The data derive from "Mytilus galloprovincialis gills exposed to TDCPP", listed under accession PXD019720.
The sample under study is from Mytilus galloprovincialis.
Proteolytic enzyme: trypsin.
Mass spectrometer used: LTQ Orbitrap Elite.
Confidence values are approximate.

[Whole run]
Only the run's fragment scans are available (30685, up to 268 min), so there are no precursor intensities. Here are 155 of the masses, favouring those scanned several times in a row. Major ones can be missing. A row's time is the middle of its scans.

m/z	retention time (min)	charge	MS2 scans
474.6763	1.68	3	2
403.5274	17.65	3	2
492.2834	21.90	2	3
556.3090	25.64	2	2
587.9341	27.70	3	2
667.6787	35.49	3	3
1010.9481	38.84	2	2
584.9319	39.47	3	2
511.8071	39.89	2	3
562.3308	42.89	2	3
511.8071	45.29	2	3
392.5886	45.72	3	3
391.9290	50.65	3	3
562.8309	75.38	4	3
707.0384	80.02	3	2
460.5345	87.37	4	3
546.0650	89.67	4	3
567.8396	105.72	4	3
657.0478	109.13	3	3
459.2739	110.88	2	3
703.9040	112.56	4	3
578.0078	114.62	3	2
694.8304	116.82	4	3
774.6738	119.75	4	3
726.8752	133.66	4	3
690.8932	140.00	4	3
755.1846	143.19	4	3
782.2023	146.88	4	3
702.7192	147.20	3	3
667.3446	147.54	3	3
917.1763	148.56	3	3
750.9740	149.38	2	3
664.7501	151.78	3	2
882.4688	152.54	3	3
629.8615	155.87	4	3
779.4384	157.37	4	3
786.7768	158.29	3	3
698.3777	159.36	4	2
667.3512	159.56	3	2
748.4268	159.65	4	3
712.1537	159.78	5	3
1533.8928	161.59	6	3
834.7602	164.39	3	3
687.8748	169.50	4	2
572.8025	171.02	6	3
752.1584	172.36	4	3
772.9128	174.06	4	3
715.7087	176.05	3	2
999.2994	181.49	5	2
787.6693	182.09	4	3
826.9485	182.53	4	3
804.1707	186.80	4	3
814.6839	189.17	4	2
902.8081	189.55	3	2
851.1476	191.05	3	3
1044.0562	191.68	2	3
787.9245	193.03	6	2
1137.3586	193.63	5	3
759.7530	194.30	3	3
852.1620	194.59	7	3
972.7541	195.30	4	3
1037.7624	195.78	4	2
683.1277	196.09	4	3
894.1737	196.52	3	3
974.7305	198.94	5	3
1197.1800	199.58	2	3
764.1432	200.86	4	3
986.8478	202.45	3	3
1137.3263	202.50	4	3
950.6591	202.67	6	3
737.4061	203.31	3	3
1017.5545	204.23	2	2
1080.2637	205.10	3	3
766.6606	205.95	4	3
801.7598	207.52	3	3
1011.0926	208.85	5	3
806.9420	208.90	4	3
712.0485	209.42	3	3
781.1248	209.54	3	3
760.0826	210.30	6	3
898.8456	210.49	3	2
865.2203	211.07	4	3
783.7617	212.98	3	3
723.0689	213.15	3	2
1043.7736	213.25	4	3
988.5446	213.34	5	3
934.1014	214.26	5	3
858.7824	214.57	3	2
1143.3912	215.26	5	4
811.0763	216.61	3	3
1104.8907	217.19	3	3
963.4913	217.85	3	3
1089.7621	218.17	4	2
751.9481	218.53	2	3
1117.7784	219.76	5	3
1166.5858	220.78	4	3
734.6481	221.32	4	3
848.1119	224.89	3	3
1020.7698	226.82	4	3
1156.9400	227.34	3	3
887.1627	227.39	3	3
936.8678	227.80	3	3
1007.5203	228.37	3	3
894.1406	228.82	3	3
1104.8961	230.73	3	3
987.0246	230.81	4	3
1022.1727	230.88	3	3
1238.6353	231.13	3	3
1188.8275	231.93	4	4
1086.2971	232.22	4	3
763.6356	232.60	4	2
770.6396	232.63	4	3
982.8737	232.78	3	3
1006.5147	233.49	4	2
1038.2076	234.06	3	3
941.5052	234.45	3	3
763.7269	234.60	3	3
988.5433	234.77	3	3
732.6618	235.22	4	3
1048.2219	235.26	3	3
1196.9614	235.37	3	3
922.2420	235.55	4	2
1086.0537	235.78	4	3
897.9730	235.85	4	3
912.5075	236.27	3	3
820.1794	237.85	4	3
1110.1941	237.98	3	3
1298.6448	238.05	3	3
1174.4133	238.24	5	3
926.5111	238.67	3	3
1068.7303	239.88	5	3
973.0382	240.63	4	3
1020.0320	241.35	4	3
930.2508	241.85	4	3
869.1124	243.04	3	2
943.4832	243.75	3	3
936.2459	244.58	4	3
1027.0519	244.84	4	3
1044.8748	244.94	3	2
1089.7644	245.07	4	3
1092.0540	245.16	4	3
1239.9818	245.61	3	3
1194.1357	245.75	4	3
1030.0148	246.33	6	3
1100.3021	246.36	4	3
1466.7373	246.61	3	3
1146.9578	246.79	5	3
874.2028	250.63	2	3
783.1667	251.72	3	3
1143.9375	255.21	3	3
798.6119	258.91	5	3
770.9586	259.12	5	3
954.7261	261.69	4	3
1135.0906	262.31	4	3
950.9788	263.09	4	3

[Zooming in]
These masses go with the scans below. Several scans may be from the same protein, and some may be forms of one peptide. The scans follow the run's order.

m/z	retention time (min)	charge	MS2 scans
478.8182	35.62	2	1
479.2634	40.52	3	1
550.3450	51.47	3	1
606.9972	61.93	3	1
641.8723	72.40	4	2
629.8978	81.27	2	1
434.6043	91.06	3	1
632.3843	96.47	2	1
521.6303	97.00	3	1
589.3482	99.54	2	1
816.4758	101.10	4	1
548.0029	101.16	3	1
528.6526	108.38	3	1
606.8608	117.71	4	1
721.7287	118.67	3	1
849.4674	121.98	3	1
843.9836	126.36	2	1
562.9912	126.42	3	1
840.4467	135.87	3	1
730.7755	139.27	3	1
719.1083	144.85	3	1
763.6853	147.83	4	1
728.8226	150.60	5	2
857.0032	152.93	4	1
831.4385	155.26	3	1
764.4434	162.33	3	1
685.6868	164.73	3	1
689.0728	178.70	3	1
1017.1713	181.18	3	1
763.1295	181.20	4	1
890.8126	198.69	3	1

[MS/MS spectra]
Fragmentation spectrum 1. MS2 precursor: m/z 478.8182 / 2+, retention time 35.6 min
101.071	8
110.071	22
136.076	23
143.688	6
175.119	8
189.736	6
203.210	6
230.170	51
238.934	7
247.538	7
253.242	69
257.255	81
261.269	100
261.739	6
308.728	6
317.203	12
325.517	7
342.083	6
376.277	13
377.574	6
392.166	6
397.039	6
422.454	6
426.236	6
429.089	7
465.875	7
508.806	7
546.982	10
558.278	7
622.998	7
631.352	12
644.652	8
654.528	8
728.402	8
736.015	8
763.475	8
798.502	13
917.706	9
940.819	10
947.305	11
Peak annotations: none made
Match: no confident match

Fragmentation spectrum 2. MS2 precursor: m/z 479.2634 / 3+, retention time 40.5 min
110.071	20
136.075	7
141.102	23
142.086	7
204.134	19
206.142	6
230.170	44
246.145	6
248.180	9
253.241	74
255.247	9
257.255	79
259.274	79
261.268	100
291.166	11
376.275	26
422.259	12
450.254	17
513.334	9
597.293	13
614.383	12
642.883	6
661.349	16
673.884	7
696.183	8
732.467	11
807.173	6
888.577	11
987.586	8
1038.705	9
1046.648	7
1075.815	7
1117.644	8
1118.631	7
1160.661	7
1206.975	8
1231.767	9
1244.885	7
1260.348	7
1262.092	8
Peak annotations:
* 376.275 = y1 +K[+229.1629]
* 513.334 = y2 +H
* 614.383 = y3 +T
* 450.254 = b2 +[+229.1629]-GY
* 597.293 = b3 +M[+15.9949]
* 661.349 = b5-CH4SO
* 422.259 = a2
* 110.071 = immonium H
* 136.075 = immonium Y
* 230.170 = tag ion
Match: [+229.1629]-GYM[+15.9949]AGPTHK[+229.1629]
Estimated probability: 98%
Source protein: Uncharacterized protein (MGAL_10B054552, A0A8B6FDF4)

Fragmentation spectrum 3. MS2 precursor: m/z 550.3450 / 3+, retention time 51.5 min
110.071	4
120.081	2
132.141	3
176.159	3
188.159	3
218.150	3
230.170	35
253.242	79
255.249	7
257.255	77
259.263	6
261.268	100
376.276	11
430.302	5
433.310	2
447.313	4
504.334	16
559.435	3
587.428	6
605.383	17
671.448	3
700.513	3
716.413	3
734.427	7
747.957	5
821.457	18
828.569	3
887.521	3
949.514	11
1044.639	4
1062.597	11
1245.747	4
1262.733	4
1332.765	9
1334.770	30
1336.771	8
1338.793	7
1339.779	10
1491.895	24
Peak annotations:
* 376.276 = y1 +K[+229.1629]
* 447.313 = y2 +A
* 504.334 = y3 +G
* 605.383 = y4 +T
* 734.427 = y5 +E
* 821.457 = y6 +S
* 949.514 = y7 +Q
* 1062.597 = y8 +I
* 587.428 = b1 +[+229.1629]-K[+229.1629]
* 700.513 = b2 +I
* 828.569 = b3 +Q
* 1044.639 = b5 +SE
* 716.413 = y5-H2O
* 559.435 = a1
* 230.170 = tag ion
Match: [+229.1629]-K[+229.1629]IQSETGAK[+229.1629]
Estimated probability: 99%
Source protein: Far upstream element-binding protein (MGAL_10B027877, A0A8B6FWW3)

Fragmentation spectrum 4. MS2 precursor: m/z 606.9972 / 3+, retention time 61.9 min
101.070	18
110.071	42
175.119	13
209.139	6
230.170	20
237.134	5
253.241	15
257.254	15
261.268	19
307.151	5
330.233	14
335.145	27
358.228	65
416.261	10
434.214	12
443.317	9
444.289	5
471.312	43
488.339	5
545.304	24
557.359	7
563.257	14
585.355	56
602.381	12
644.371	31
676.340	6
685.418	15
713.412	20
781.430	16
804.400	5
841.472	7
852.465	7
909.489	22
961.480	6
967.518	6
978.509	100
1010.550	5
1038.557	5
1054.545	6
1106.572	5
Peak annotations:
* 175.119 = y1 +R
* 416.261 = y3 +LQ
* 545.304 = y4 +E
* 644.371 = y5 +V
* 781.430 = y6 +H
* 852.465 = y7 +A
* 909.489 = y8 +G
* 978.509 = y9 +S[-18.0106]
* 1106.572 = y10 +Q
* 358.228 = b1 +[+229.1629]-Q
* 471.312 = b2 +I
* 585.355 = b3 +N
* 713.412 = b4 +Q
* 841.472 = b5 +Q
* 967.518 = b7 +S[-18.0106]G
* 1038.557 = b8 +A
* 961.480 = y9-NH3
* 330.233 = a1
* 443.317 = a2
* 557.359 = a3
* 685.418 = a4
* 1010.550 = a8
* 209.139 = internal HV-CO
* 237.134 = internal HV
* 335.145 = internal S[-18.0106]GAH
* 101.070 = immonium Q
* 110.071 = immonium H
* 230.170 = tag ion
Match: [+229.1629]-QINQQS[-18.0106]GAHVELQR
Estimated probability: 90%
Source protein: Far upstream element-binding protein (MGAL_10B027877, A0A8B6FWW3)

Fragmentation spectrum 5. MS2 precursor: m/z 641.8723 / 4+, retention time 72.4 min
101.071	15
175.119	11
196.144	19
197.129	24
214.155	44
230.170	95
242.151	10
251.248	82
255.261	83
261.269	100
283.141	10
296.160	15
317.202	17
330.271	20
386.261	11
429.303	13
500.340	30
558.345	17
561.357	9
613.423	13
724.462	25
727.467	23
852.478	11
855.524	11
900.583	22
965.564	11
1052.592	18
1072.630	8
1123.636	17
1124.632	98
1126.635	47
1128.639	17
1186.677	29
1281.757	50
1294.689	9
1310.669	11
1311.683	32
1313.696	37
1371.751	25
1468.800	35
Peak annotations:
* 175.119 = y1 +R
* 900.583 = y6
* 1072.630 = y8 +GD
* 1186.677 = y10 +GG
* 1371.751 = y12 +GQ
* 1468.800 = y13 +P
* 1126.635 = y18++
* 242.151 = b2 +QI
* 296.160 = b3-NH3
* 724.462 = b5-NH3
* 101.071 = a1
* 214.155 = a2
* 283.141 = internal QPG
* 500.340 = internal AAK[+229.1629]
* 613.423 = internal IAAK[+229.1629]
* 230.170 = tag ion
Match: QIAAK[+229.1629]INQPGQGGGDTGPLK[+229.1629]R
Estimated probability: 90%
Source protein: Far upstream element-binding protein (MGAL_10B027877, A0A8B6FWW3)

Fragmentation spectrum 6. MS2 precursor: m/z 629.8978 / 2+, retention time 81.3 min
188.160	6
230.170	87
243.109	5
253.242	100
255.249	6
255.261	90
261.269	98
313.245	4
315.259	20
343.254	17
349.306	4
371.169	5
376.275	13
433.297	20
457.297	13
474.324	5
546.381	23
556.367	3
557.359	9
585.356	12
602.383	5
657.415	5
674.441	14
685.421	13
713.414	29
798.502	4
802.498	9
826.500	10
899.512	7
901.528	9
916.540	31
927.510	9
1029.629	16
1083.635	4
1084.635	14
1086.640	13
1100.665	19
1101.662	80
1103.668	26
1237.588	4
Peak annotations:
* 376.275 = y1 +K[+229.1629]
* 433.297 = y2 +G
* 546.381 = y3 +L
* 674.441 = y4 +Q
* 802.498 = y5 +Q
* 916.540 = y6 +N
* 343.254 = b1 +[+229.1629]-I
* 457.297 = b2 +N
* 585.356 = b3 +Q
* 713.414 = b4 +Q
* 826.500 = b5 +L
* 657.415 = y4-NH3
* 899.512 = y6-NH3
* 315.259 = a1
* 557.359 = a3
* 685.421 = a4
* 798.502 = a5
* 371.169 = internal NQQ
* 230.170 = tag ion
Match: [+229.1629]-INQQLGK[+229.1629]
Estimated probability: 99%
Source protein: Far upstream element-binding protein (MGAL_10B027877, A0A8B6FWW3)

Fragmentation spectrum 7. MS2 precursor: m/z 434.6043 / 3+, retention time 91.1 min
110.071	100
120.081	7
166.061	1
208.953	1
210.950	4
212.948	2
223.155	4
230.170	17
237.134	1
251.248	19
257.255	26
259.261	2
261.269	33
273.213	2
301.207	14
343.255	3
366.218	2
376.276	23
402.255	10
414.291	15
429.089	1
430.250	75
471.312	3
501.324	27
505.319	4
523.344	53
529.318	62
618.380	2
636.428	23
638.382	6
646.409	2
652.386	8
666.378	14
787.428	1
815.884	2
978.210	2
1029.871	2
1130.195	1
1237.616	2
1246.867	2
Peak annotations:
* 376.276 = y1 +K[+229.1629]
* 523.344 = y2 +F
* 636.428 = y3 +I
* 301.207 = b1 +[+229.1629]-A
* 430.250 = b2 +E
* 529.318 = b3 +V
* 666.378 = b4 +H
* 273.213 = a1
* 402.255 = a2
* 501.324 = a3
* 638.382 = a4
* 237.134 = internal VH
* 110.071 = immonium H
* 120.081 = immonium F
* 230.170 = tag ion
Match: [+229.1629]-AEVHIFK[+229.1629]
Estimated probability: 99%
Source protein: K Homology domain-containing protein (MGAL_10B007732, A0A8B6CAW3)

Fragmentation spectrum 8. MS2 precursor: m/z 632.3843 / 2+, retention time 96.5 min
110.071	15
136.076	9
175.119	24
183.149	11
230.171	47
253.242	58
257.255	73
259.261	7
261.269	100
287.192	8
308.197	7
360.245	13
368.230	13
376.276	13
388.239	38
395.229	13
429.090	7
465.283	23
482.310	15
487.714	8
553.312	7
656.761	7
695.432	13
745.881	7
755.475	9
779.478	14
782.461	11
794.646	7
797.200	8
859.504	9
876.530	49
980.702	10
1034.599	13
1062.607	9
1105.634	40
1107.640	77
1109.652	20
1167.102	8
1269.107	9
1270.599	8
Peak annotations:
* 175.119 = y1 +R
* 482.310 = y4 +PPL
* 779.478 = y7 +PIS
* 876.530 = y8 +P
* 287.192 = b1 +[+229.1629]-G
* 388.239 = b2 +T
* 695.432 = b5 +PPI
* 782.461 = b6 +S
* 368.230 = y3-NH3
* 465.283 = y4-NH3
* 859.504 = y8-NH3
* 360.245 = a2
* 308.197 = internal PPI
* 395.229 = internal PPIS
* 230.171 = tag ion
Match: [+229.1629]-GTPPISPPLR
Estimated probability: 99%
Source protein: Amine oxidase (MGAL_10B022250, A0A8B6CEB9)

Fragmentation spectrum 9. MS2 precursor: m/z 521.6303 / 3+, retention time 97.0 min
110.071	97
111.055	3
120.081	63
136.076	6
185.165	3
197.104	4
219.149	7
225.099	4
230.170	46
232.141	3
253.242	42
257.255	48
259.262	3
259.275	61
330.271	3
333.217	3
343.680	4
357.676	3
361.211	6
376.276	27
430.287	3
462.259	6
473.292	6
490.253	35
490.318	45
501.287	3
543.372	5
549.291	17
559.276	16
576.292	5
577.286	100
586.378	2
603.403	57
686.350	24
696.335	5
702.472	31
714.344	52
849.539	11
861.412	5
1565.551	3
Peak annotations:
* 376.276 = y1 +K[+229.1629]
* 490.318 = y2 +N
* 603.403 = y3 +I
* 702.472 = y4 +V
* 849.539 = y5 +F
* 361.211 = b1 +[+229.1629]-M
* 490.253 = b2 +E
* 577.286 = b3 +S
* 714.344 = b4 +H
* 357.676 = b4++
* 861.412 = b5 +F
* 473.292 = y2-NH3
* 586.378 = y3-NH3
* 559.276 = b3-H2O
* 696.335 = b4-H2O
* 333.217 = a1
* 462.259 = a2
* 549.291 = a3
* 686.350 = a4
* 197.104 = internal SH-CO
* 225.099 = internal SH
* 110.071 = immonium H
* 120.081 = immonium F
* 230.170 = tag ion
Match: [+229.1629]-MESHFVINK[+229.1629]
Estimated probability: 99%
Source protein: Endoplasmic reticulum-Golgi intermediate compartment protein 1 (MGAL_10B013827, A0A8B6EDP9)

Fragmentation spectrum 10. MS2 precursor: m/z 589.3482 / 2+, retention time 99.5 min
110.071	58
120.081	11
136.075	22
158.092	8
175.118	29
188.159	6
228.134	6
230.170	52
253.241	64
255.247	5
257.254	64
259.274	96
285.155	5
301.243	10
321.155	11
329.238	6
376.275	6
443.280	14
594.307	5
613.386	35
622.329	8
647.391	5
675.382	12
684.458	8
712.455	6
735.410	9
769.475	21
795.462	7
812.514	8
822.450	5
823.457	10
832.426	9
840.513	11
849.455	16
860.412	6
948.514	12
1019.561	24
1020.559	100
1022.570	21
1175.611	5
Peak annotations:
* 175.118 = y1 +R
* 622.329 = y6
* 735.410 = y7 +L
* 849.455 = y8 +N
* 329.238 = b1 +[+229.1629]-V
* 443.280 = b2 +N
* 613.386 = b4 +LG
* 712.455 = b5 +V
* 769.475 = b6 +G
* 840.513 = b7 +A
* 158.092 = y1-NH3
* 321.155 = y2-NH3
* 832.426 = y8-NH3
* 301.243 = a1
* 684.458 = a5
* 812.514 = a7
* 228.134 = internal VGA
* 285.155 = internal NLG
* 136.075 = immonium Y
* 230.170 = tag ion
Match: [+229.1629]-VNLGVGAYR
Estimated probability: 99%
Source protein: aspartate transaminase (MGAL_10B042773, A0A8B6GLQ5)

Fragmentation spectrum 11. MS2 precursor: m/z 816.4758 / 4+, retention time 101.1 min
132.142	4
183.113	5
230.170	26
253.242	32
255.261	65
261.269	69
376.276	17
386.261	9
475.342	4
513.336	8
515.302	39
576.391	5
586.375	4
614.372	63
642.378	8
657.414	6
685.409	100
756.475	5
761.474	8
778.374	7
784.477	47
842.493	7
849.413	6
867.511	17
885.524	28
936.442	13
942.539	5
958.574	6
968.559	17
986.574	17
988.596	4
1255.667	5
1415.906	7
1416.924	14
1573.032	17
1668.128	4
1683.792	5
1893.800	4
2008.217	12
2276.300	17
Peak annotations:
* 376.276 = y1 +K[+229.1629]
* 475.342 = y2 +V
* 576.391 = y3 +T
* 761.474 = y5 +GQ
* 1573.032 = y8 +PK[+229.1629]K[+229.1629]
* 2008.217 = y12
* 386.261 = b2 +[+229.1629]-GV
* 515.302 = b3 +E
* 614.372 = b4 +V
* 685.409 = b5 +A
* 784.477 = b6 +V
* 885.524 = b7 +T
* 986.574 = b8 +T
* 1255.667 = b11 +PGD
* 867.511 = b7-H2O
* 968.559 = b8-H2O
* 586.375 = a4
* 657.414 = a5
* 958.574 = a8
* 230.170 = tag ion
Match: [+229.1629]-GVEVAVTTPGDGTNYPK[+229.1629]K[+229.1629]GQTVK[+229.1629]
Estimated probability: 99%
Source protein: peptidylprolyl isomerase (MGAL_10B090571, A0A8B6EBJ6)

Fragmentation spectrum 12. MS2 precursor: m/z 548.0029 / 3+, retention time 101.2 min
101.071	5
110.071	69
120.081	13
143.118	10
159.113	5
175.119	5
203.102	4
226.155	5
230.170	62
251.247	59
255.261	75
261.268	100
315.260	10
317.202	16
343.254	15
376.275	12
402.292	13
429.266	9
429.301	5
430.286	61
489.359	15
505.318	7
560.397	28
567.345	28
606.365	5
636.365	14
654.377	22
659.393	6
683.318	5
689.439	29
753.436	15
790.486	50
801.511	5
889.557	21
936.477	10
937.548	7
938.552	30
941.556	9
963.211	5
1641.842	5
Peak annotations:
* 489.359 = y2 +K[+229.1629]L
* 560.397 = y3 +A
* 689.439 = y4 +E
* 790.486 = y5 +T
* 889.557 = y6 +V
* 317.202 = b1 +[+229.1629]-S
* 430.286 = b2 +I
* 567.345 = b3 +H
* 654.377 = b4 +S
* 636.365 = b4-H2O
* 402.292 = a2
* 429.301 = internal AK[+229.1629]
* 659.393 = internal TEAK[+229.1629]
* 110.071 = immonium H
* 230.170 = tag ion
Match: [+229.1629]-SIHSVVTEAK[+229.1629]L
Estimated probability: 99%
Source protein: aspartate transaminase (MGAL_10B042773, A0A8B6GLQ5)

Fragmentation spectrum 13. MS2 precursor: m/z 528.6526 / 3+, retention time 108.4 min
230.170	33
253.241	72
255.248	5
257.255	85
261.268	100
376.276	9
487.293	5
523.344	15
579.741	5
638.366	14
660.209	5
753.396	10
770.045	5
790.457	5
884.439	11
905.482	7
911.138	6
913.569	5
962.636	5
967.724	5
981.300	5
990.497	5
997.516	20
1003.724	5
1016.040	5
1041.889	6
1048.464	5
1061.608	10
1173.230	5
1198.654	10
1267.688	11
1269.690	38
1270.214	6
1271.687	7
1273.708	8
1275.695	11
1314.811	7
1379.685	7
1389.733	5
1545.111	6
Peak annotations:
* 376.276 = y1 +K[+229.1629]
* 523.344 = y2 +F
* 638.366 = y3 +D
* 753.396 = y4 +D
* 884.439 = y5 +M
* 997.516 = y6 +L
* 1061.608 = b5
* 230.170 = tag ion
Match: [+229.1629]-K[+229.1629]LMDDFK[+229.1629]
Estimated probability: 99%
Source protein: K Homology domain-containing protein (MGAL_10B007732, A0A8B6CAW3)

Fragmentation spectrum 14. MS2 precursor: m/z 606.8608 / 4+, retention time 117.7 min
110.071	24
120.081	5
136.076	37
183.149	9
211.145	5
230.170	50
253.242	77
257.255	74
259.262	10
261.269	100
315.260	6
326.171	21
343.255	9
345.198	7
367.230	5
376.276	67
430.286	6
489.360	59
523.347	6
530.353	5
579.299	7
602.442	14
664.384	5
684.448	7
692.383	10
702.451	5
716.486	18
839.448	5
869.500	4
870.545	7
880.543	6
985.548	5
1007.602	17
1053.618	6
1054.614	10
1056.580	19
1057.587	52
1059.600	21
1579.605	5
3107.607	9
Peak annotations:
* 376.276 = y1 +K[+229.1629]
* 489.360 = y2 +L
* 602.442 = y3 +L
* 716.486 = y4 +N
* 345.198 = b1 +[+229.1629]-D
* 702.451 = b2 +K[+229.1629]
* 870.545 = b4 +PA
* 1007.602 = b5 +H
* 684.448 = b2-H2O
* 326.171 = internal PLD
* 110.071 = immonium H
* 136.076 = immonium Y
* 230.170 = tag ion
Match: [+229.1629]-DK[+229.1629]PAHPLDVNYNLLK[+229.1629]
Estimated probability: 99%
Source protein: Poly [ADP-ribose] polymerase (MGAL_10B072802, A0A8B6CNC1)

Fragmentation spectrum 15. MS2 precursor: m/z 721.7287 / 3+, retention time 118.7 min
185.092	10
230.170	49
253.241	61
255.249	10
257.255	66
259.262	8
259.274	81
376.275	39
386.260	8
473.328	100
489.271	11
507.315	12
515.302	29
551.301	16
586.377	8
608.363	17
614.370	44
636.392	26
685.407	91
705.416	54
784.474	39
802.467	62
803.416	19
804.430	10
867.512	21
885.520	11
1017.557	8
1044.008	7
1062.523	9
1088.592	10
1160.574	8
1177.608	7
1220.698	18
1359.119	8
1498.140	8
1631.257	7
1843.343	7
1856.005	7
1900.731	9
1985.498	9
Relative to scan 11, this peptide measures about 1099.71 Da lighter. Recurring here: scan 11's b2, b3, b4, b5, b6, b7 and y1. Moved by the same mass: scan 11's y8 to 473.328 (y2 here).
Peak annotations:
* 376.275 = y1 +K[+229.1629]
* 473.328 = y2 +P
* 636.392 = y3 +Y
* 1177.608 = y9
* 386.260 = b2 +[+229.1629]-GV
* 515.302 = b3 +E
* 614.370 = b4 +V
* 685.407 = b5 +A
* 784.474 = b6 +V
* 885.520 = b7 +T
* 1160.574 = y9-NH3
* 867.512 = b7-H2O
* 586.377 = a4
* 230.170 = tag ion
Match: [+229.1629]-GVEVAVTTPGDGTNYPK[+229.1629]
Estimated probability: 99%
Source protein: peptidylprolyl isomerase (MGAL_10B090571, A0A8B6EBJ6)

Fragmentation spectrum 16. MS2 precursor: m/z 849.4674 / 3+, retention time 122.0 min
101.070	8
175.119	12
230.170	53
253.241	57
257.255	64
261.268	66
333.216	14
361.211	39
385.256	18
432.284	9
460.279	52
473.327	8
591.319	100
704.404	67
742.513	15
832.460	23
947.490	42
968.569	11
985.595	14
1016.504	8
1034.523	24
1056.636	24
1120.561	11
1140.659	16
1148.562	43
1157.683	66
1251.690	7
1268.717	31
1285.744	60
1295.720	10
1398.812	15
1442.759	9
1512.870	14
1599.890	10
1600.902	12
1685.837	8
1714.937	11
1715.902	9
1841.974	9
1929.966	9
Peak annotations:
* 175.119 = y1 +R
* 385.256 = y3 +PL
* 742.513 = y4 +K[+229.1629]
* 985.595 = y6 +NE
* 1056.636 = y7 +A
* 1157.683 = y8 +T
* 1285.744 = y9 +Q
* 1512.870 = y11 +NI
* 1599.890 = y12 +S
* 1714.937 = y13 +D
* 361.211 = b1 +[+229.1629]-M
* 460.279 = b2 +V
* 591.319 = b3 +M
* 704.404 = b4 +I
* 832.460 = b5 +Q
* 947.490 = b6 +D
* 1034.523 = b7 +S
* 1148.562 = b8 +N
* 968.569 = y6-NH3
* 1140.659 = y8-NH3
* 1268.717 = y9-NH3
* 1016.504 = b7-H2O
* 333.216 = a1
* 432.284 = a2
* 1120.561 = a8
* 101.070 = immonium Q
* 230.170 = tag ion
* 1600.902 = y12 M+1
Match: [+229.1629]-MVMIQDSNIQTANEK[+229.1629]PLR
Estimated probability: 99%
Source protein: Far upstream element-binding protein (MGAL_10B027877, A0A8B6FWW3)

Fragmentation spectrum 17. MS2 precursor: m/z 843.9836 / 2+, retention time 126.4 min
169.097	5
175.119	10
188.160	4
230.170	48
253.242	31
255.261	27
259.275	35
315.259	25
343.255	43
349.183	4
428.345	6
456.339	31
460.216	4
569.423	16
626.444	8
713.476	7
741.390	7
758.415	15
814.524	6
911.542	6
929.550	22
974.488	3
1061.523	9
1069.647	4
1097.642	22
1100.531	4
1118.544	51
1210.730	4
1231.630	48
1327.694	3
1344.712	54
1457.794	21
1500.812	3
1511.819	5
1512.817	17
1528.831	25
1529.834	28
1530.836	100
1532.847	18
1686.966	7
Peak annotations:
* 175.119 = y1 +R
* 349.183 = y3 +SS
* 758.415 = y7
* 974.488 = y9 +ES
* 1061.523 = y10 +S
* 1118.544 = y11 +G
* 1231.630 = y12 +L
* 1344.712 = y13 +L
* 343.255 = b1 +[+229.1629]-L
* 456.339 = b2 +L
* 569.423 = b3 +L
* 626.444 = b4 +G
* 713.476 = b5 +S
* 929.550 = b7 +ES
* 1097.642 = b9 +PA
* 1210.730 = b10 +I
* 460.216 = y4-NH3
* 741.390 = y7-NH3
* 1100.531 = y11-H2O
* 1327.694 = y13-NH3
* 911.542 = b7-H2O
* 315.259 = a1
* 428.345 = a2
* 1069.647 = a9
* 1686.966 = precursor
* 169.097 = internal PA
* 230.170 = tag ion
Match: [+229.1629]-LLLGSESPAIQSSR
Estimated probability: 99%
Source protein: aspartate transaminase (MGAL_10B042773, A0A8B6GLQ5)

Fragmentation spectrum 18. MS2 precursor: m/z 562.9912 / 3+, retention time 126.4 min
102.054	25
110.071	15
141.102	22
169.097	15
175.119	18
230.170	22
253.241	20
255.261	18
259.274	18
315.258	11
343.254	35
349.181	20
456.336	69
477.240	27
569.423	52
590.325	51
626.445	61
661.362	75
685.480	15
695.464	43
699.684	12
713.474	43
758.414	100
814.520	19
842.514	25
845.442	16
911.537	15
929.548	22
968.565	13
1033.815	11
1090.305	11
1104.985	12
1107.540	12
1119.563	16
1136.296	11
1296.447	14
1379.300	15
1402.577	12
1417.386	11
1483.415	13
The same neutral mass as scan 17, at another charge and at about the same time. Recurring here: that scan's b2, b3, b4, b5, b7, y1, y3 and y7.
Peak annotations:
* 175.119 = y1 +R
* 349.181 = y3 +SS
* 477.240 = y4 +Q
* 590.325 = y5 +I
* 661.362 = y6 +A
* 758.414 = y7 +P
* 845.442 = y8 +S
* 343.254 = b1 +[+229.1629]-L
* 456.336 = b2 +L
* 569.423 = b3 +L
* 626.445 = b4 +G
* 713.474 = b5 +S
* 842.514 = b6 +E
* 929.548 = b7 +S
* 695.464 = b5-H2O
* 911.537 = b7-H2O
* 315.258 = a1
* 685.480 = a5
* 814.520 = a6
* 141.102 = internal PA-CO
* 169.097 = internal PA
* 102.054 = immonium E
* 230.170 = tag ion
Match: [+229.1629]-LLLGSESPAIQSSR
Estimated probability: 99%
Source protein: aspartate transaminase (MGAL_10B042773, A0A8B6GLQ5)

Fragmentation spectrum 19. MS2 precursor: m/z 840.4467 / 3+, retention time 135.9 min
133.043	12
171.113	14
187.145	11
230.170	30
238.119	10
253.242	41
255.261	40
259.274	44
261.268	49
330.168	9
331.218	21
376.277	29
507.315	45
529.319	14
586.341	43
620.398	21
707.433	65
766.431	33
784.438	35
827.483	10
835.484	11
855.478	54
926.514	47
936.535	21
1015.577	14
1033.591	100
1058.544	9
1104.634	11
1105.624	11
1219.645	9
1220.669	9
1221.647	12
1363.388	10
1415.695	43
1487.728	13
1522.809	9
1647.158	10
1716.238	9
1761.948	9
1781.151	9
Peak annotations:
* 376.277 = y1 +K[+229.1629]
* 507.315 = y2 +M
* 620.398 = y3 +L
* 707.433 = y4 +S
* 835.484 = y5 +Q
* 936.535 = y6 +T
* 1033.591 = y7 +P
* 1104.634 = y8 +A
* 1219.645 = y9 +D
* 331.218 = b1 +[+229.1629]-T
* 529.319 = b3 +PT
* 586.341 = b4 +G
* 784.438 = b6 +PT
* 855.478 = b7 +A
* 926.514 = b8 +A
* 1415.695 = b12
* 1015.577 = y7-H2O
* 766.431 = b6-H2O
* 827.483 = a7
* 330.168 = internal TLD
* 133.043 = immonium C(cam)
* 230.170 = tag ion
Match: [+229.1629]-TPTGPTAAC[+57.0215]TLDAPTQSLMK[+229.1629]
Estimated probability: 99%
Source protein: Poly [ADP-ribose] polymerase (MGAL_10B072802, A0A8B6CNC1)

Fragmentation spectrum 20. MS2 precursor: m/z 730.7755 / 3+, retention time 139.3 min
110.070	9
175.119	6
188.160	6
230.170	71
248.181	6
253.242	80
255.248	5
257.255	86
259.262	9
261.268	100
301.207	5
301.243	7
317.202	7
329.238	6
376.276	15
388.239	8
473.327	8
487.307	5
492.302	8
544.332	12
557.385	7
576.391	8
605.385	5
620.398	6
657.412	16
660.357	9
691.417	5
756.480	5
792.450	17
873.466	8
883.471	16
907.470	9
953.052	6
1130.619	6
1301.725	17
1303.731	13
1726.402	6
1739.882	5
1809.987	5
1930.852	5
Peak annotations:
* 376.276 = y1 +K[+229.1629]
* 620.398 = y3 +MI
* 792.450 = y5 +GD
* 907.470 = y6 +N[+0.9840]
* 317.202 = b1 +[+229.1629]-S
* 388.239 = b2 +A
* 487.307 = b3 +V
* 544.332 = b4 +G
* 657.412 = b5 +I
* 756.480 = b6 +V
* 1303.731 = y8-H2O
* 230.170 = tag ion
Match: [+229.1629]-SAVGIVIGK[+229.1629]N[+0.9840]GDMIK[+229.1629]
Estimated probability: 90%
Source protein: Far upstream element-binding protein (MGAL_10B027877, A0A8B6FWW3)

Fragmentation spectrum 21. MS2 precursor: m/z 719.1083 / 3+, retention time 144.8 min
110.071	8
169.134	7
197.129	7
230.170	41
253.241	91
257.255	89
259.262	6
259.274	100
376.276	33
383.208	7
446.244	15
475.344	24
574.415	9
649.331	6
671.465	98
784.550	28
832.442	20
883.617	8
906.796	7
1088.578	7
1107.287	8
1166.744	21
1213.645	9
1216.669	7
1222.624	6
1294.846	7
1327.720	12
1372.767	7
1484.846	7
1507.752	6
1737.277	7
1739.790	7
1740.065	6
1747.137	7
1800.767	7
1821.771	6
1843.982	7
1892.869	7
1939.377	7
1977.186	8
Peak annotations:
* 376.276 = y1 +K[+229.1629]
* 475.344 = y2 +V
* 574.415 = y3 +V
* 671.465 = y4 +P
* 784.550 = y5 +L
* 883.617 = y6 +V
* 1166.744 = y8 +PW
* 446.244 = b2 +[+229.1629]-TD
* 1484.846 = b9
* 383.208 = internal PWV
* 230.170 = tag ion
Match: [+229.1629]-TDEGK[+229.1629]PWVLPVVK[+229.1629]
Estimated probability: 99%
Source protein: aspartate transaminase (MGAL_10B042773, A0A8B6GLQ5)

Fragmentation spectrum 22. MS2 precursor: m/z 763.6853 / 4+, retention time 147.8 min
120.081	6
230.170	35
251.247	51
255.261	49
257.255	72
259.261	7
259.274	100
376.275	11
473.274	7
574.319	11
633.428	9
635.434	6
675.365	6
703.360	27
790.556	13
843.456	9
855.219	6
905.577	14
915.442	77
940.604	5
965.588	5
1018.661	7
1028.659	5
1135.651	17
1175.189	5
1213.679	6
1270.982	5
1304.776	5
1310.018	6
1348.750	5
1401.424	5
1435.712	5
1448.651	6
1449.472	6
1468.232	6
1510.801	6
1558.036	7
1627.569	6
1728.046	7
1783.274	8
Peak annotations:
* 376.275 = y1 +K[+229.1629]
* 790.556 = y3 +GK[+229.1629]
* 905.577 = y4 +D
* 1018.661 = y5 +L
* 1175.189 = y15++
* 473.274 = b2 +[+229.1629]-GW
* 574.319 = b3 +T
* 703.360 = b4 +E
* 915.442 = b6 +PD
* 675.365 = a4
* 120.081 = immonium F
* 230.170 = tag ion
Match: [+229.1629]-GWTEPDPSK[+229.1629]DTFLTLDGK[+229.1629]K[+229.1629]
Estimated probability: 90%
Source protein: Poly [ADP-ribose] polymerase (MGAL_10B072802, A0A8B6CNC1)

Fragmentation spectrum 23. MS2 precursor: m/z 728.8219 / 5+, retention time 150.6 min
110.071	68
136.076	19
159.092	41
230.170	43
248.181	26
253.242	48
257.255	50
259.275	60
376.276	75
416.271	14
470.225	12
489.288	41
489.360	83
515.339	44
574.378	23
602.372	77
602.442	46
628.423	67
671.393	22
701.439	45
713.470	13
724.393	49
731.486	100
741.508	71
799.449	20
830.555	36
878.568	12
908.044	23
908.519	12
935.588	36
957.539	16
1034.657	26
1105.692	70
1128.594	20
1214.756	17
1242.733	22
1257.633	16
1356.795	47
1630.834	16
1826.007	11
Peak annotations:
* 376.276 = y1 +K[+229.1629]
* 489.360 = y2 +I
* 602.442 = y3 +I
* 731.486 = y4 +E
* 830.555 = y5 +V
* 908.044 = y11++
* 416.271 = b2 +[+229.1629]-SV
* 515.339 = b3 +V
* 628.423 = b4 +I
* 741.508 = b5 +L
* 878.568 = b6 +H
* 935.588 = b7 +G
* 1034.657 = b8 +V
* 1105.692 = b9 +A
* 1356.795 = b11 +HN
* 1826.007 = b16
* 713.470 = y4-H2O
* 470.225 = internal PTGVD
* 671.393 = internal DPTK[+229.1629]
* 799.449 = internal PTK[+229.1629]DQ
* 110.071 = immonium H
* 159.092 = immonium W
* 230.170 = tag ion
Match: [+229.1629]-SVVILHGVAHNPTGVDPTK[+229.1629]DQWVEIIK[+229.1629]
Estimated probability: 99%
Source protein: aspartate transaminase (MGAL_10B042773, A0A8B6GLQ5)

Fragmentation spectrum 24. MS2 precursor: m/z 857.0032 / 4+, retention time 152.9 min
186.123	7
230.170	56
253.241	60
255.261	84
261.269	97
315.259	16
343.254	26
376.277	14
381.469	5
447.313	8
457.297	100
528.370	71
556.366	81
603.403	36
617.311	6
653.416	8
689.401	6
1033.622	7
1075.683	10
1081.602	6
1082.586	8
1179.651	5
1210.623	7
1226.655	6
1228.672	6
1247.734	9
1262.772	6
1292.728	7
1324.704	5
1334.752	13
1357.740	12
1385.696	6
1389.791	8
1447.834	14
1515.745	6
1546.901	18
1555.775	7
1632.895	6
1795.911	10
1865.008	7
Peak annotations:
* 376.277 = y1 +K[+229.1629]
* 447.313 = y2 +A
* 603.403 = y4 +GV
* 1075.683 = y6 +K[+229.1629]D
* 1247.734 = y8 +GD
* 1334.752 = y9 +S
* 1447.834 = y10 +I
* 1546.901 = y11 +V
* 343.254 = b1 +[+229.1629]-I
* 457.297 = b2 +N
* 556.366 = b3 +V
* 653.416 = b4 +P
* 1033.622 = b8
* 315.259 = a1
* 528.370 = a3
* 230.170 = tag ion
Match: [+229.1629]-INVPPPSVMK[+229.1629]DEIVISGDK[+229.1629]DGVAK[+229.1629]
Estimated probability: 99%
Source protein: K Homology domain-containing protein (MGAL_10B007732, A0A8B6CAW3)

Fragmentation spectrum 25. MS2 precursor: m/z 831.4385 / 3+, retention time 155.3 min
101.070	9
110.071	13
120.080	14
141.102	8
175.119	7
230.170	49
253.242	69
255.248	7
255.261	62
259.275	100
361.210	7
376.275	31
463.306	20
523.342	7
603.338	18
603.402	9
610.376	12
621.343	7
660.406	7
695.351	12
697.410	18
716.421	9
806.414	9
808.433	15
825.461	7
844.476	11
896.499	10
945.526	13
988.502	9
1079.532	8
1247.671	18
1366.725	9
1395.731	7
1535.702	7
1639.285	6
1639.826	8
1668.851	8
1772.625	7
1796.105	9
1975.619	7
Peak annotations:
* 376.275 = y1 +K[+229.1629]
* 463.306 = y2 +S
* 610.376 = y3 +F
* 697.410 = y4 +S
* 825.461 = y5 +Q
* 896.499 = y6 +A
* 621.343 = b3 +[+229.1629]-YLD
* 1247.671 = b8
* 808.433 = y5-NH3
* 603.338 = b3-H2O
* 988.502 = b6-NH3
* 101.070 = immonium Q
* 120.080 = immonium F
* 230.170 = tag ion
Match: [+229.1629]-YLDRNNIEFMAAQSFSK[+229.1629]
Estimated probability: 99%
Source protein: aspartate transaminase (MGAL_10B042773, A0A8B6GLQ5)

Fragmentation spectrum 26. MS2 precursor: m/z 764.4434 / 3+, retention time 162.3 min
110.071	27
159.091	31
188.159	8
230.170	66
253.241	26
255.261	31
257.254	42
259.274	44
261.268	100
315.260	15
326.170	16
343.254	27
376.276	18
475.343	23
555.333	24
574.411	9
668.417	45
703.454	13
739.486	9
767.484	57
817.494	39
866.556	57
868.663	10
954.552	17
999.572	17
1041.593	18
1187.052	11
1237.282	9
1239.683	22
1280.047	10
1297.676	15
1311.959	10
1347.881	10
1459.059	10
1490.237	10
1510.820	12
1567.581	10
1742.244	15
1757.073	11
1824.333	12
Peak annotations:
* 376.276 = y1 +K[+229.1629]
* 475.343 = y2 +V
* 574.411 = y3 +V
* 703.454 = y4 +E
* 817.494 = y5 +N
* 954.552 = y6 +H
* 1041.593 = y7 +S
* 1239.683 = y9 +PT
* 343.254 = b1 +[+229.1629]-I
* 555.333 = b3 +PD
* 668.417 = b4 +L
* 767.484 = b5 +V
* 866.556 = b6 +V
* 315.260 = a1
* 739.486 = a5
* 326.170 = internal PDL
* 110.071 = immonium H
* 159.091 = immonium W
* 230.170 = tag ion
Match: [+229.1629]-IPDLVVWPTSHNEVVK[+229.1629]
Estimated probability: 99%
Source protein: Alkylglycerone-phosphate synthase (MGAL_10B028680, A0A8B6D7H3)

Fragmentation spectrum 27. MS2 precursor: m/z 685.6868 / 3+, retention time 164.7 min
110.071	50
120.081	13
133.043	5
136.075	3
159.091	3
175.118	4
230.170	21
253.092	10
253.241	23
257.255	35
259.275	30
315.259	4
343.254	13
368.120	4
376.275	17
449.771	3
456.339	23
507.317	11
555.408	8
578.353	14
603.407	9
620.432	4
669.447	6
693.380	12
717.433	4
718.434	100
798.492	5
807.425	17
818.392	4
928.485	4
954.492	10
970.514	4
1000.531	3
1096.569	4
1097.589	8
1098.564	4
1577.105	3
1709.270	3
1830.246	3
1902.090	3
Peak annotations:
* 376.275 = y1 +K[+229.1629]
* 507.317 = y2 +M
* 578.353 = y3 +A
* 693.380 = y4 +D
* 807.425 = y5 +N
* 954.492 = y6 +F
* 343.254 = b1 +[+229.1629]-L
* 456.339 = b2 +I
* 603.407 = b3 +F
* 718.434 = b4 +D
* 970.514 = b6 +HD
* 315.259 = a1
* 253.092 = internal DH
* 368.120 = internal DHD
* 110.071 = immonium H
* 120.081 = immonium F
* 230.170 = tag ion
Match: [+229.1629]-LIFDHDMFNDAMK[+229.1629]
Estimated probability: 99%
Source protein: Poly [ADP-ribose] polymerase (MGAL_10B072802, A0A8B6CNC1)

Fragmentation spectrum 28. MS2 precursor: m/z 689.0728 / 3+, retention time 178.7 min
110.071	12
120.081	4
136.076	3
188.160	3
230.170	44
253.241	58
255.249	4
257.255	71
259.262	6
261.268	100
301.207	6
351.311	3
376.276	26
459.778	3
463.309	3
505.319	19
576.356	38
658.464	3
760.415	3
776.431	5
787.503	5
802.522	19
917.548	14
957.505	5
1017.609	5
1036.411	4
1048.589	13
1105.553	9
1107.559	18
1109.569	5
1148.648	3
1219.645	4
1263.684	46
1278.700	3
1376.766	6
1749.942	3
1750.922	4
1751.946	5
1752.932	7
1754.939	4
Peak annotations:
* 376.276 = y1 +K[+229.1629]
* 505.319 = y2 +E
* 576.356 = y3 +A
* 802.522 = y5 +LL
* 917.548 = y6 +D
* 1048.589 = y7 +M
* 1278.700 = y9 +MV
* 301.207 = b1 +[+229.1629]-A
* 658.464 = b2 +K[+229.1629]
* 787.503 = b3 +E
* 459.778 = b4++ +M
* 1017.609 = b5 +V
* 1148.648 = b6 +M
* 1263.684 = b7 +D
* 1376.766 = b8 +L
* 230.170 = tag ion
Match: [+229.1629]-AK[+229.1629]EMVMDLLAEK[+229.1629]
Estimated probability: 99%
Source protein: Far upstream element-binding protein (MGAL_10B027877, A0A8B6FWW3)

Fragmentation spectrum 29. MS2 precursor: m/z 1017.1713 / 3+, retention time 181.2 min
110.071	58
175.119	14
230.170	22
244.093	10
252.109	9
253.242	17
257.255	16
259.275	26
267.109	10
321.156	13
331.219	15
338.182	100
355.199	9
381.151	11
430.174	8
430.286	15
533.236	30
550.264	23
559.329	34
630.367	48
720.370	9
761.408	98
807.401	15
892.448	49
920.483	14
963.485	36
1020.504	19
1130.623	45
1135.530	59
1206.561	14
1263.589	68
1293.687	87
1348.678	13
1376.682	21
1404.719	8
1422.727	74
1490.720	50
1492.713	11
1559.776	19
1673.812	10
Peak annotations:
* 175.119 = y1 +R
* 338.182 = y2 +Y
* 550.264 = y4 +PD
* 720.370 = y6 +GL
* 807.401 = y7 +S
* 920.483 = y8 +I
* 1130.623 = y10 +LP
* 1293.687 = y11 +Y
* 1422.727 = y12 +E
* 1559.776 = y13 +H
* 331.219 = b1 +[+229.1629]-T
* 430.286 = b2 +V
* 559.329 = b3 +E
* 630.367 = b4 +A
* 761.408 = b5 +M
* 892.448 = b6 +M
* 963.485 = b7 +A
* 1020.504 = b8 +G
* 1135.530 = b9 +D
* 1206.561 = b10 +A
* 1263.589 = b11 +G
* 1376.682 = b12 +L
* 1490.720 = b13 +N
* 321.156 = y2-NH3
* 533.236 = y4-NH3
* 1404.719 = y12-H2O
* 1348.678 = a12
* 244.093 = internal AGD
* 252.109 = internal NH
* 267.109 = internal HE
* 355.199 = internal PISG
* 381.151 = internal NHE
* 430.174 = internal HEY
* 110.071 = immonium H
* 230.170 = tag ion
Match: [+229.1629]-TVEAMMAGDAGLNHEYLPISGLPDYR
Estimated probability: 98%
Source protein: aspartate transaminase (MGAL_10B042773, A0A8B6GLQ5)

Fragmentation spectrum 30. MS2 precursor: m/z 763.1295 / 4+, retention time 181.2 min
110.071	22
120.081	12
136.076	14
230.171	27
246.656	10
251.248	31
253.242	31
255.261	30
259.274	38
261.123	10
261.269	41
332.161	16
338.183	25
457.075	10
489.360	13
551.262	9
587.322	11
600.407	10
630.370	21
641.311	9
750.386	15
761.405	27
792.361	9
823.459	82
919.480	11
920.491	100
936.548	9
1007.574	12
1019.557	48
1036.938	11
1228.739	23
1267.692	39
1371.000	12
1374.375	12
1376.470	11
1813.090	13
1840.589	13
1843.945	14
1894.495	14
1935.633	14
The same neutral mass as scan 29, in a different charge state and at about the same time. Shared peaks include scan 29's b4, b5, y2 and y8.
Peak annotations:
* 338.183 = y2 +YR
* 920.491 = y8
* 1843.945 = y16
* 630.370 = b4
* 761.405 = b5 +M
* 110.071 = immonium H
* 136.076 = immonium Y
* 230.171 = tag ion
Match: [+229.1629]-TVEAMMAGDAGLNHEYLPISGLPDYR
Estimated probability: 60%
Alternative assignments: anything else (prob. 40%)
Source protein: aspartate transaminase (MGAL_10B042773, A0A8B6GLQ5), if the peptide is right

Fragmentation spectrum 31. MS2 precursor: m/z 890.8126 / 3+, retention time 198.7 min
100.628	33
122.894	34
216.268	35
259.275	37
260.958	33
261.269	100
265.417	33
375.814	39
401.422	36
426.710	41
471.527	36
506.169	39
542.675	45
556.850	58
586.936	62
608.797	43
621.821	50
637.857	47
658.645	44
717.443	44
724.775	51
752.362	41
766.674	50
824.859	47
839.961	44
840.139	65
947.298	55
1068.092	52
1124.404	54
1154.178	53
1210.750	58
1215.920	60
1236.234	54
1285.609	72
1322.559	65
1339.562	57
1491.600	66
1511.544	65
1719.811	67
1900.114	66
Peak annotations: none made
Match: not identified

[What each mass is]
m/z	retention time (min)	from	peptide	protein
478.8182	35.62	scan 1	no label	-
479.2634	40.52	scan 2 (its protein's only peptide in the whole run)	[+229.1629]-GYM[+15.9949]AGPTHK[+229.1629]	Uncharacterized protein (A0A8B6FDF4) (rests on one peptide)
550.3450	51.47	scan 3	[+229.1629]-K[+229.1629]IQSETGAK[+229.1629]	Far upstream element-binding protein (A0A8B6FWW3)
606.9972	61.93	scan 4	[+229.1629]-QINQQS[-18.0106]GAHVELQR	Far upstream element-binding protein (A0A8B6FWW3)
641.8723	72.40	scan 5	QIAAK[+229.1629]INQPGQGGGDTGPLK[+229.1629]R	Far upstream element-binding protein (A0A8B6FWW3)
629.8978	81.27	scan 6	[+229.1629]-INQQLGK[+229.1629]	Far upstream element-binding protein (A0A8B6FWW3)
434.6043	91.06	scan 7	[+229.1629]-AEVHIFK[+229.1629]	K Homology domain-containing protein (A0A8B6CAW3)
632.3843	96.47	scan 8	[+229.1629]-GTPPISPPLR	Amine oxidase (A0A8B6CEB9)
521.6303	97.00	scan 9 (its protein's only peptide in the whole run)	[+229.1629]-MESHFVINK[+229.1629]	Endoplasmic reticulum-Golgi intermediate compartment protein 1 (A0A8B6EDP9) (rests on one peptide)
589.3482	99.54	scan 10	[+229.1629]-VNLGVGAYR	aspartate transaminase (A0A8B6GLQ5)
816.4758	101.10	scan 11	[+229.1629]-GVEVAVTTPGDGTNYPK[+229.1629]K[+229.1629]GQTVK[+229.1629]	peptidylprolyl isomerase (A0A8B6EBJ6)
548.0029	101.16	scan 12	[+229.1629]-SIHSVVTEAK[+229.1629]L	aspartate transaminase (A0A8B6GLQ5)
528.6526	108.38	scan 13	[+229.1629]-K[+229.1629]LMDDFK[+229.1629]	K Homology domain-containing protein (A0A8B6CAW3)
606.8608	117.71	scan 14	[+229.1629]-DK[+229.1629]PAHPLDVNYNLLK[+229.1629]	Poly [ADP-ribose] polymerase (A0A8B6CNC1)
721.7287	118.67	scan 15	[+229.1629]-GVEVAVTTPGDGTNYPK[+229.1629]	peptidylprolyl isomerase (A0A8B6EBJ6)
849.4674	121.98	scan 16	[+229.1629]-MVMIQDSNIQTANEK[+229.1629]PLR	Far upstream element-binding protein (A0A8B6FWW3)
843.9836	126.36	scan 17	[+229.1629]-LLLGSESPAIQSSR	aspartate transaminase (A0A8B6GLQ5)
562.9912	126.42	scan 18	[+229.1629]-LLLGSESPAIQSSR	aspartate transaminase (A0A8B6GLQ5)
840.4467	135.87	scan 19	[+229.1629]-TPTGPTAAC[+57.0215]TLDAPTQSLMK[+229.1629]	Poly [ADP-ribose] polymerase (A0A8B6CNC1)
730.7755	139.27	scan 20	[+229.1629]-SAVGIVIGK[+229.1629]N[+0.9840]GDMIK[+229.1629]	Far upstream element-binding protein (A0A8B6FWW3)
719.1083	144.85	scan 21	[+229.1629]-TDEGK[+229.1629]PWVLPVVK[+229.1629]	aspartate transaminase (A0A8B6GLQ5)
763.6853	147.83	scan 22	[+229.1629]-GWTEPDPSK[+229.1629]DTFLTLDGK[+229.1629]K[+229.1629]	Poly [ADP-ribose] polymerase (A0A8B6CNC1)
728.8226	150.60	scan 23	[+229.1629]-SVVILHGVAHNPTGVDPTK[+229.1629]DQWVEIIK[+229.1629]	aspartate transaminase (A0A8B6GLQ5)
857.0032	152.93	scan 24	[+229.1629]-INVPPPSVMK[+229.1629]DEIVISGDK[+229.1629]DGVAK[+229.1629]	K Homology domain-containing protein (A0A8B6CAW3)
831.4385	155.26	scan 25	[+229.1629]-YLDRNNIEFMAAQSFSK[+229.1629]	aspartate transaminase (A0A8B6GLQ5)
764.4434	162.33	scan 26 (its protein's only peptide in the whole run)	[+229.1629]-IPDLVVWPTSHNEVVK[+229.1629]	Alkylglycerone-phosphate synthase (A0A8B6D7H3) (rests on one peptide)
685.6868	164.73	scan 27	[+229.1629]-LIFDHDMFNDAMK[+229.1629]	Poly [ADP-ribose] polymerase (A0A8B6CNC1)
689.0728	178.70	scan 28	[+229.1629]-AK[+229.1629]EMVMDLLAEK[+229.1629]	Far upstream element-binding protein (A0A8B6FWW3)
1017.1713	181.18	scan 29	[+229.1629]-TVEAMMAGDAGLNHEYLPISGLPDYR	aspartate transaminase (A0A8B6GLQ5)
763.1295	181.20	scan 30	[+229.1629]-TVEAMMAGDAGLNHEYLPISGLPDYR (uncertain)	aspartate transaminase (A0A8B6GLQ5), if the peptide is right
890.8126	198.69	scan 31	no label	-

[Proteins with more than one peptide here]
- Scans 3, 4, 5, 6, 16, 20 and 28: 7 peptides of Far upstream element-binding protein (MGAL_10B027877, A0A8B6FWW3). These scans cover residues 25-45, 81-87, 244-261, 272-283, 310-333 and 446-459 of its 727 residues.
- Scans 7, 13 and 24: 3 peptides of K Homology domain-containing protein (MGAL_10B007732, A0A8B6CAW3). These scans cover residues 246-269, 574-580 and 1148-1154 of its 1268 residues.
- Scans 10, 12, 17, 18, 21, 23, 25 and 29: 7 peptides of aspartate transaminase (MGAL_10B042773, A0A8B6GLQ5). These scans cover residues 32-79, 85-98, 178-204, 236-252 and 398-408 of its 408 residues. Scan 30 may belong here too.
- Scans 11 and 15: 2 peptides of peptidylprolyl isomerase (MGAL_10B090571, A0A8B6EBJ6). These scans cover residues 2-24 of its 210 residues.
- Scans 14, 19, 22 and 27: 4 peptides of Poly [ADP-ribose] polymerase (MGAL_10B072802, A0A8B6CNC1). These scans cover residues 169-201, 306-320 and 467-485 of its 528 residues.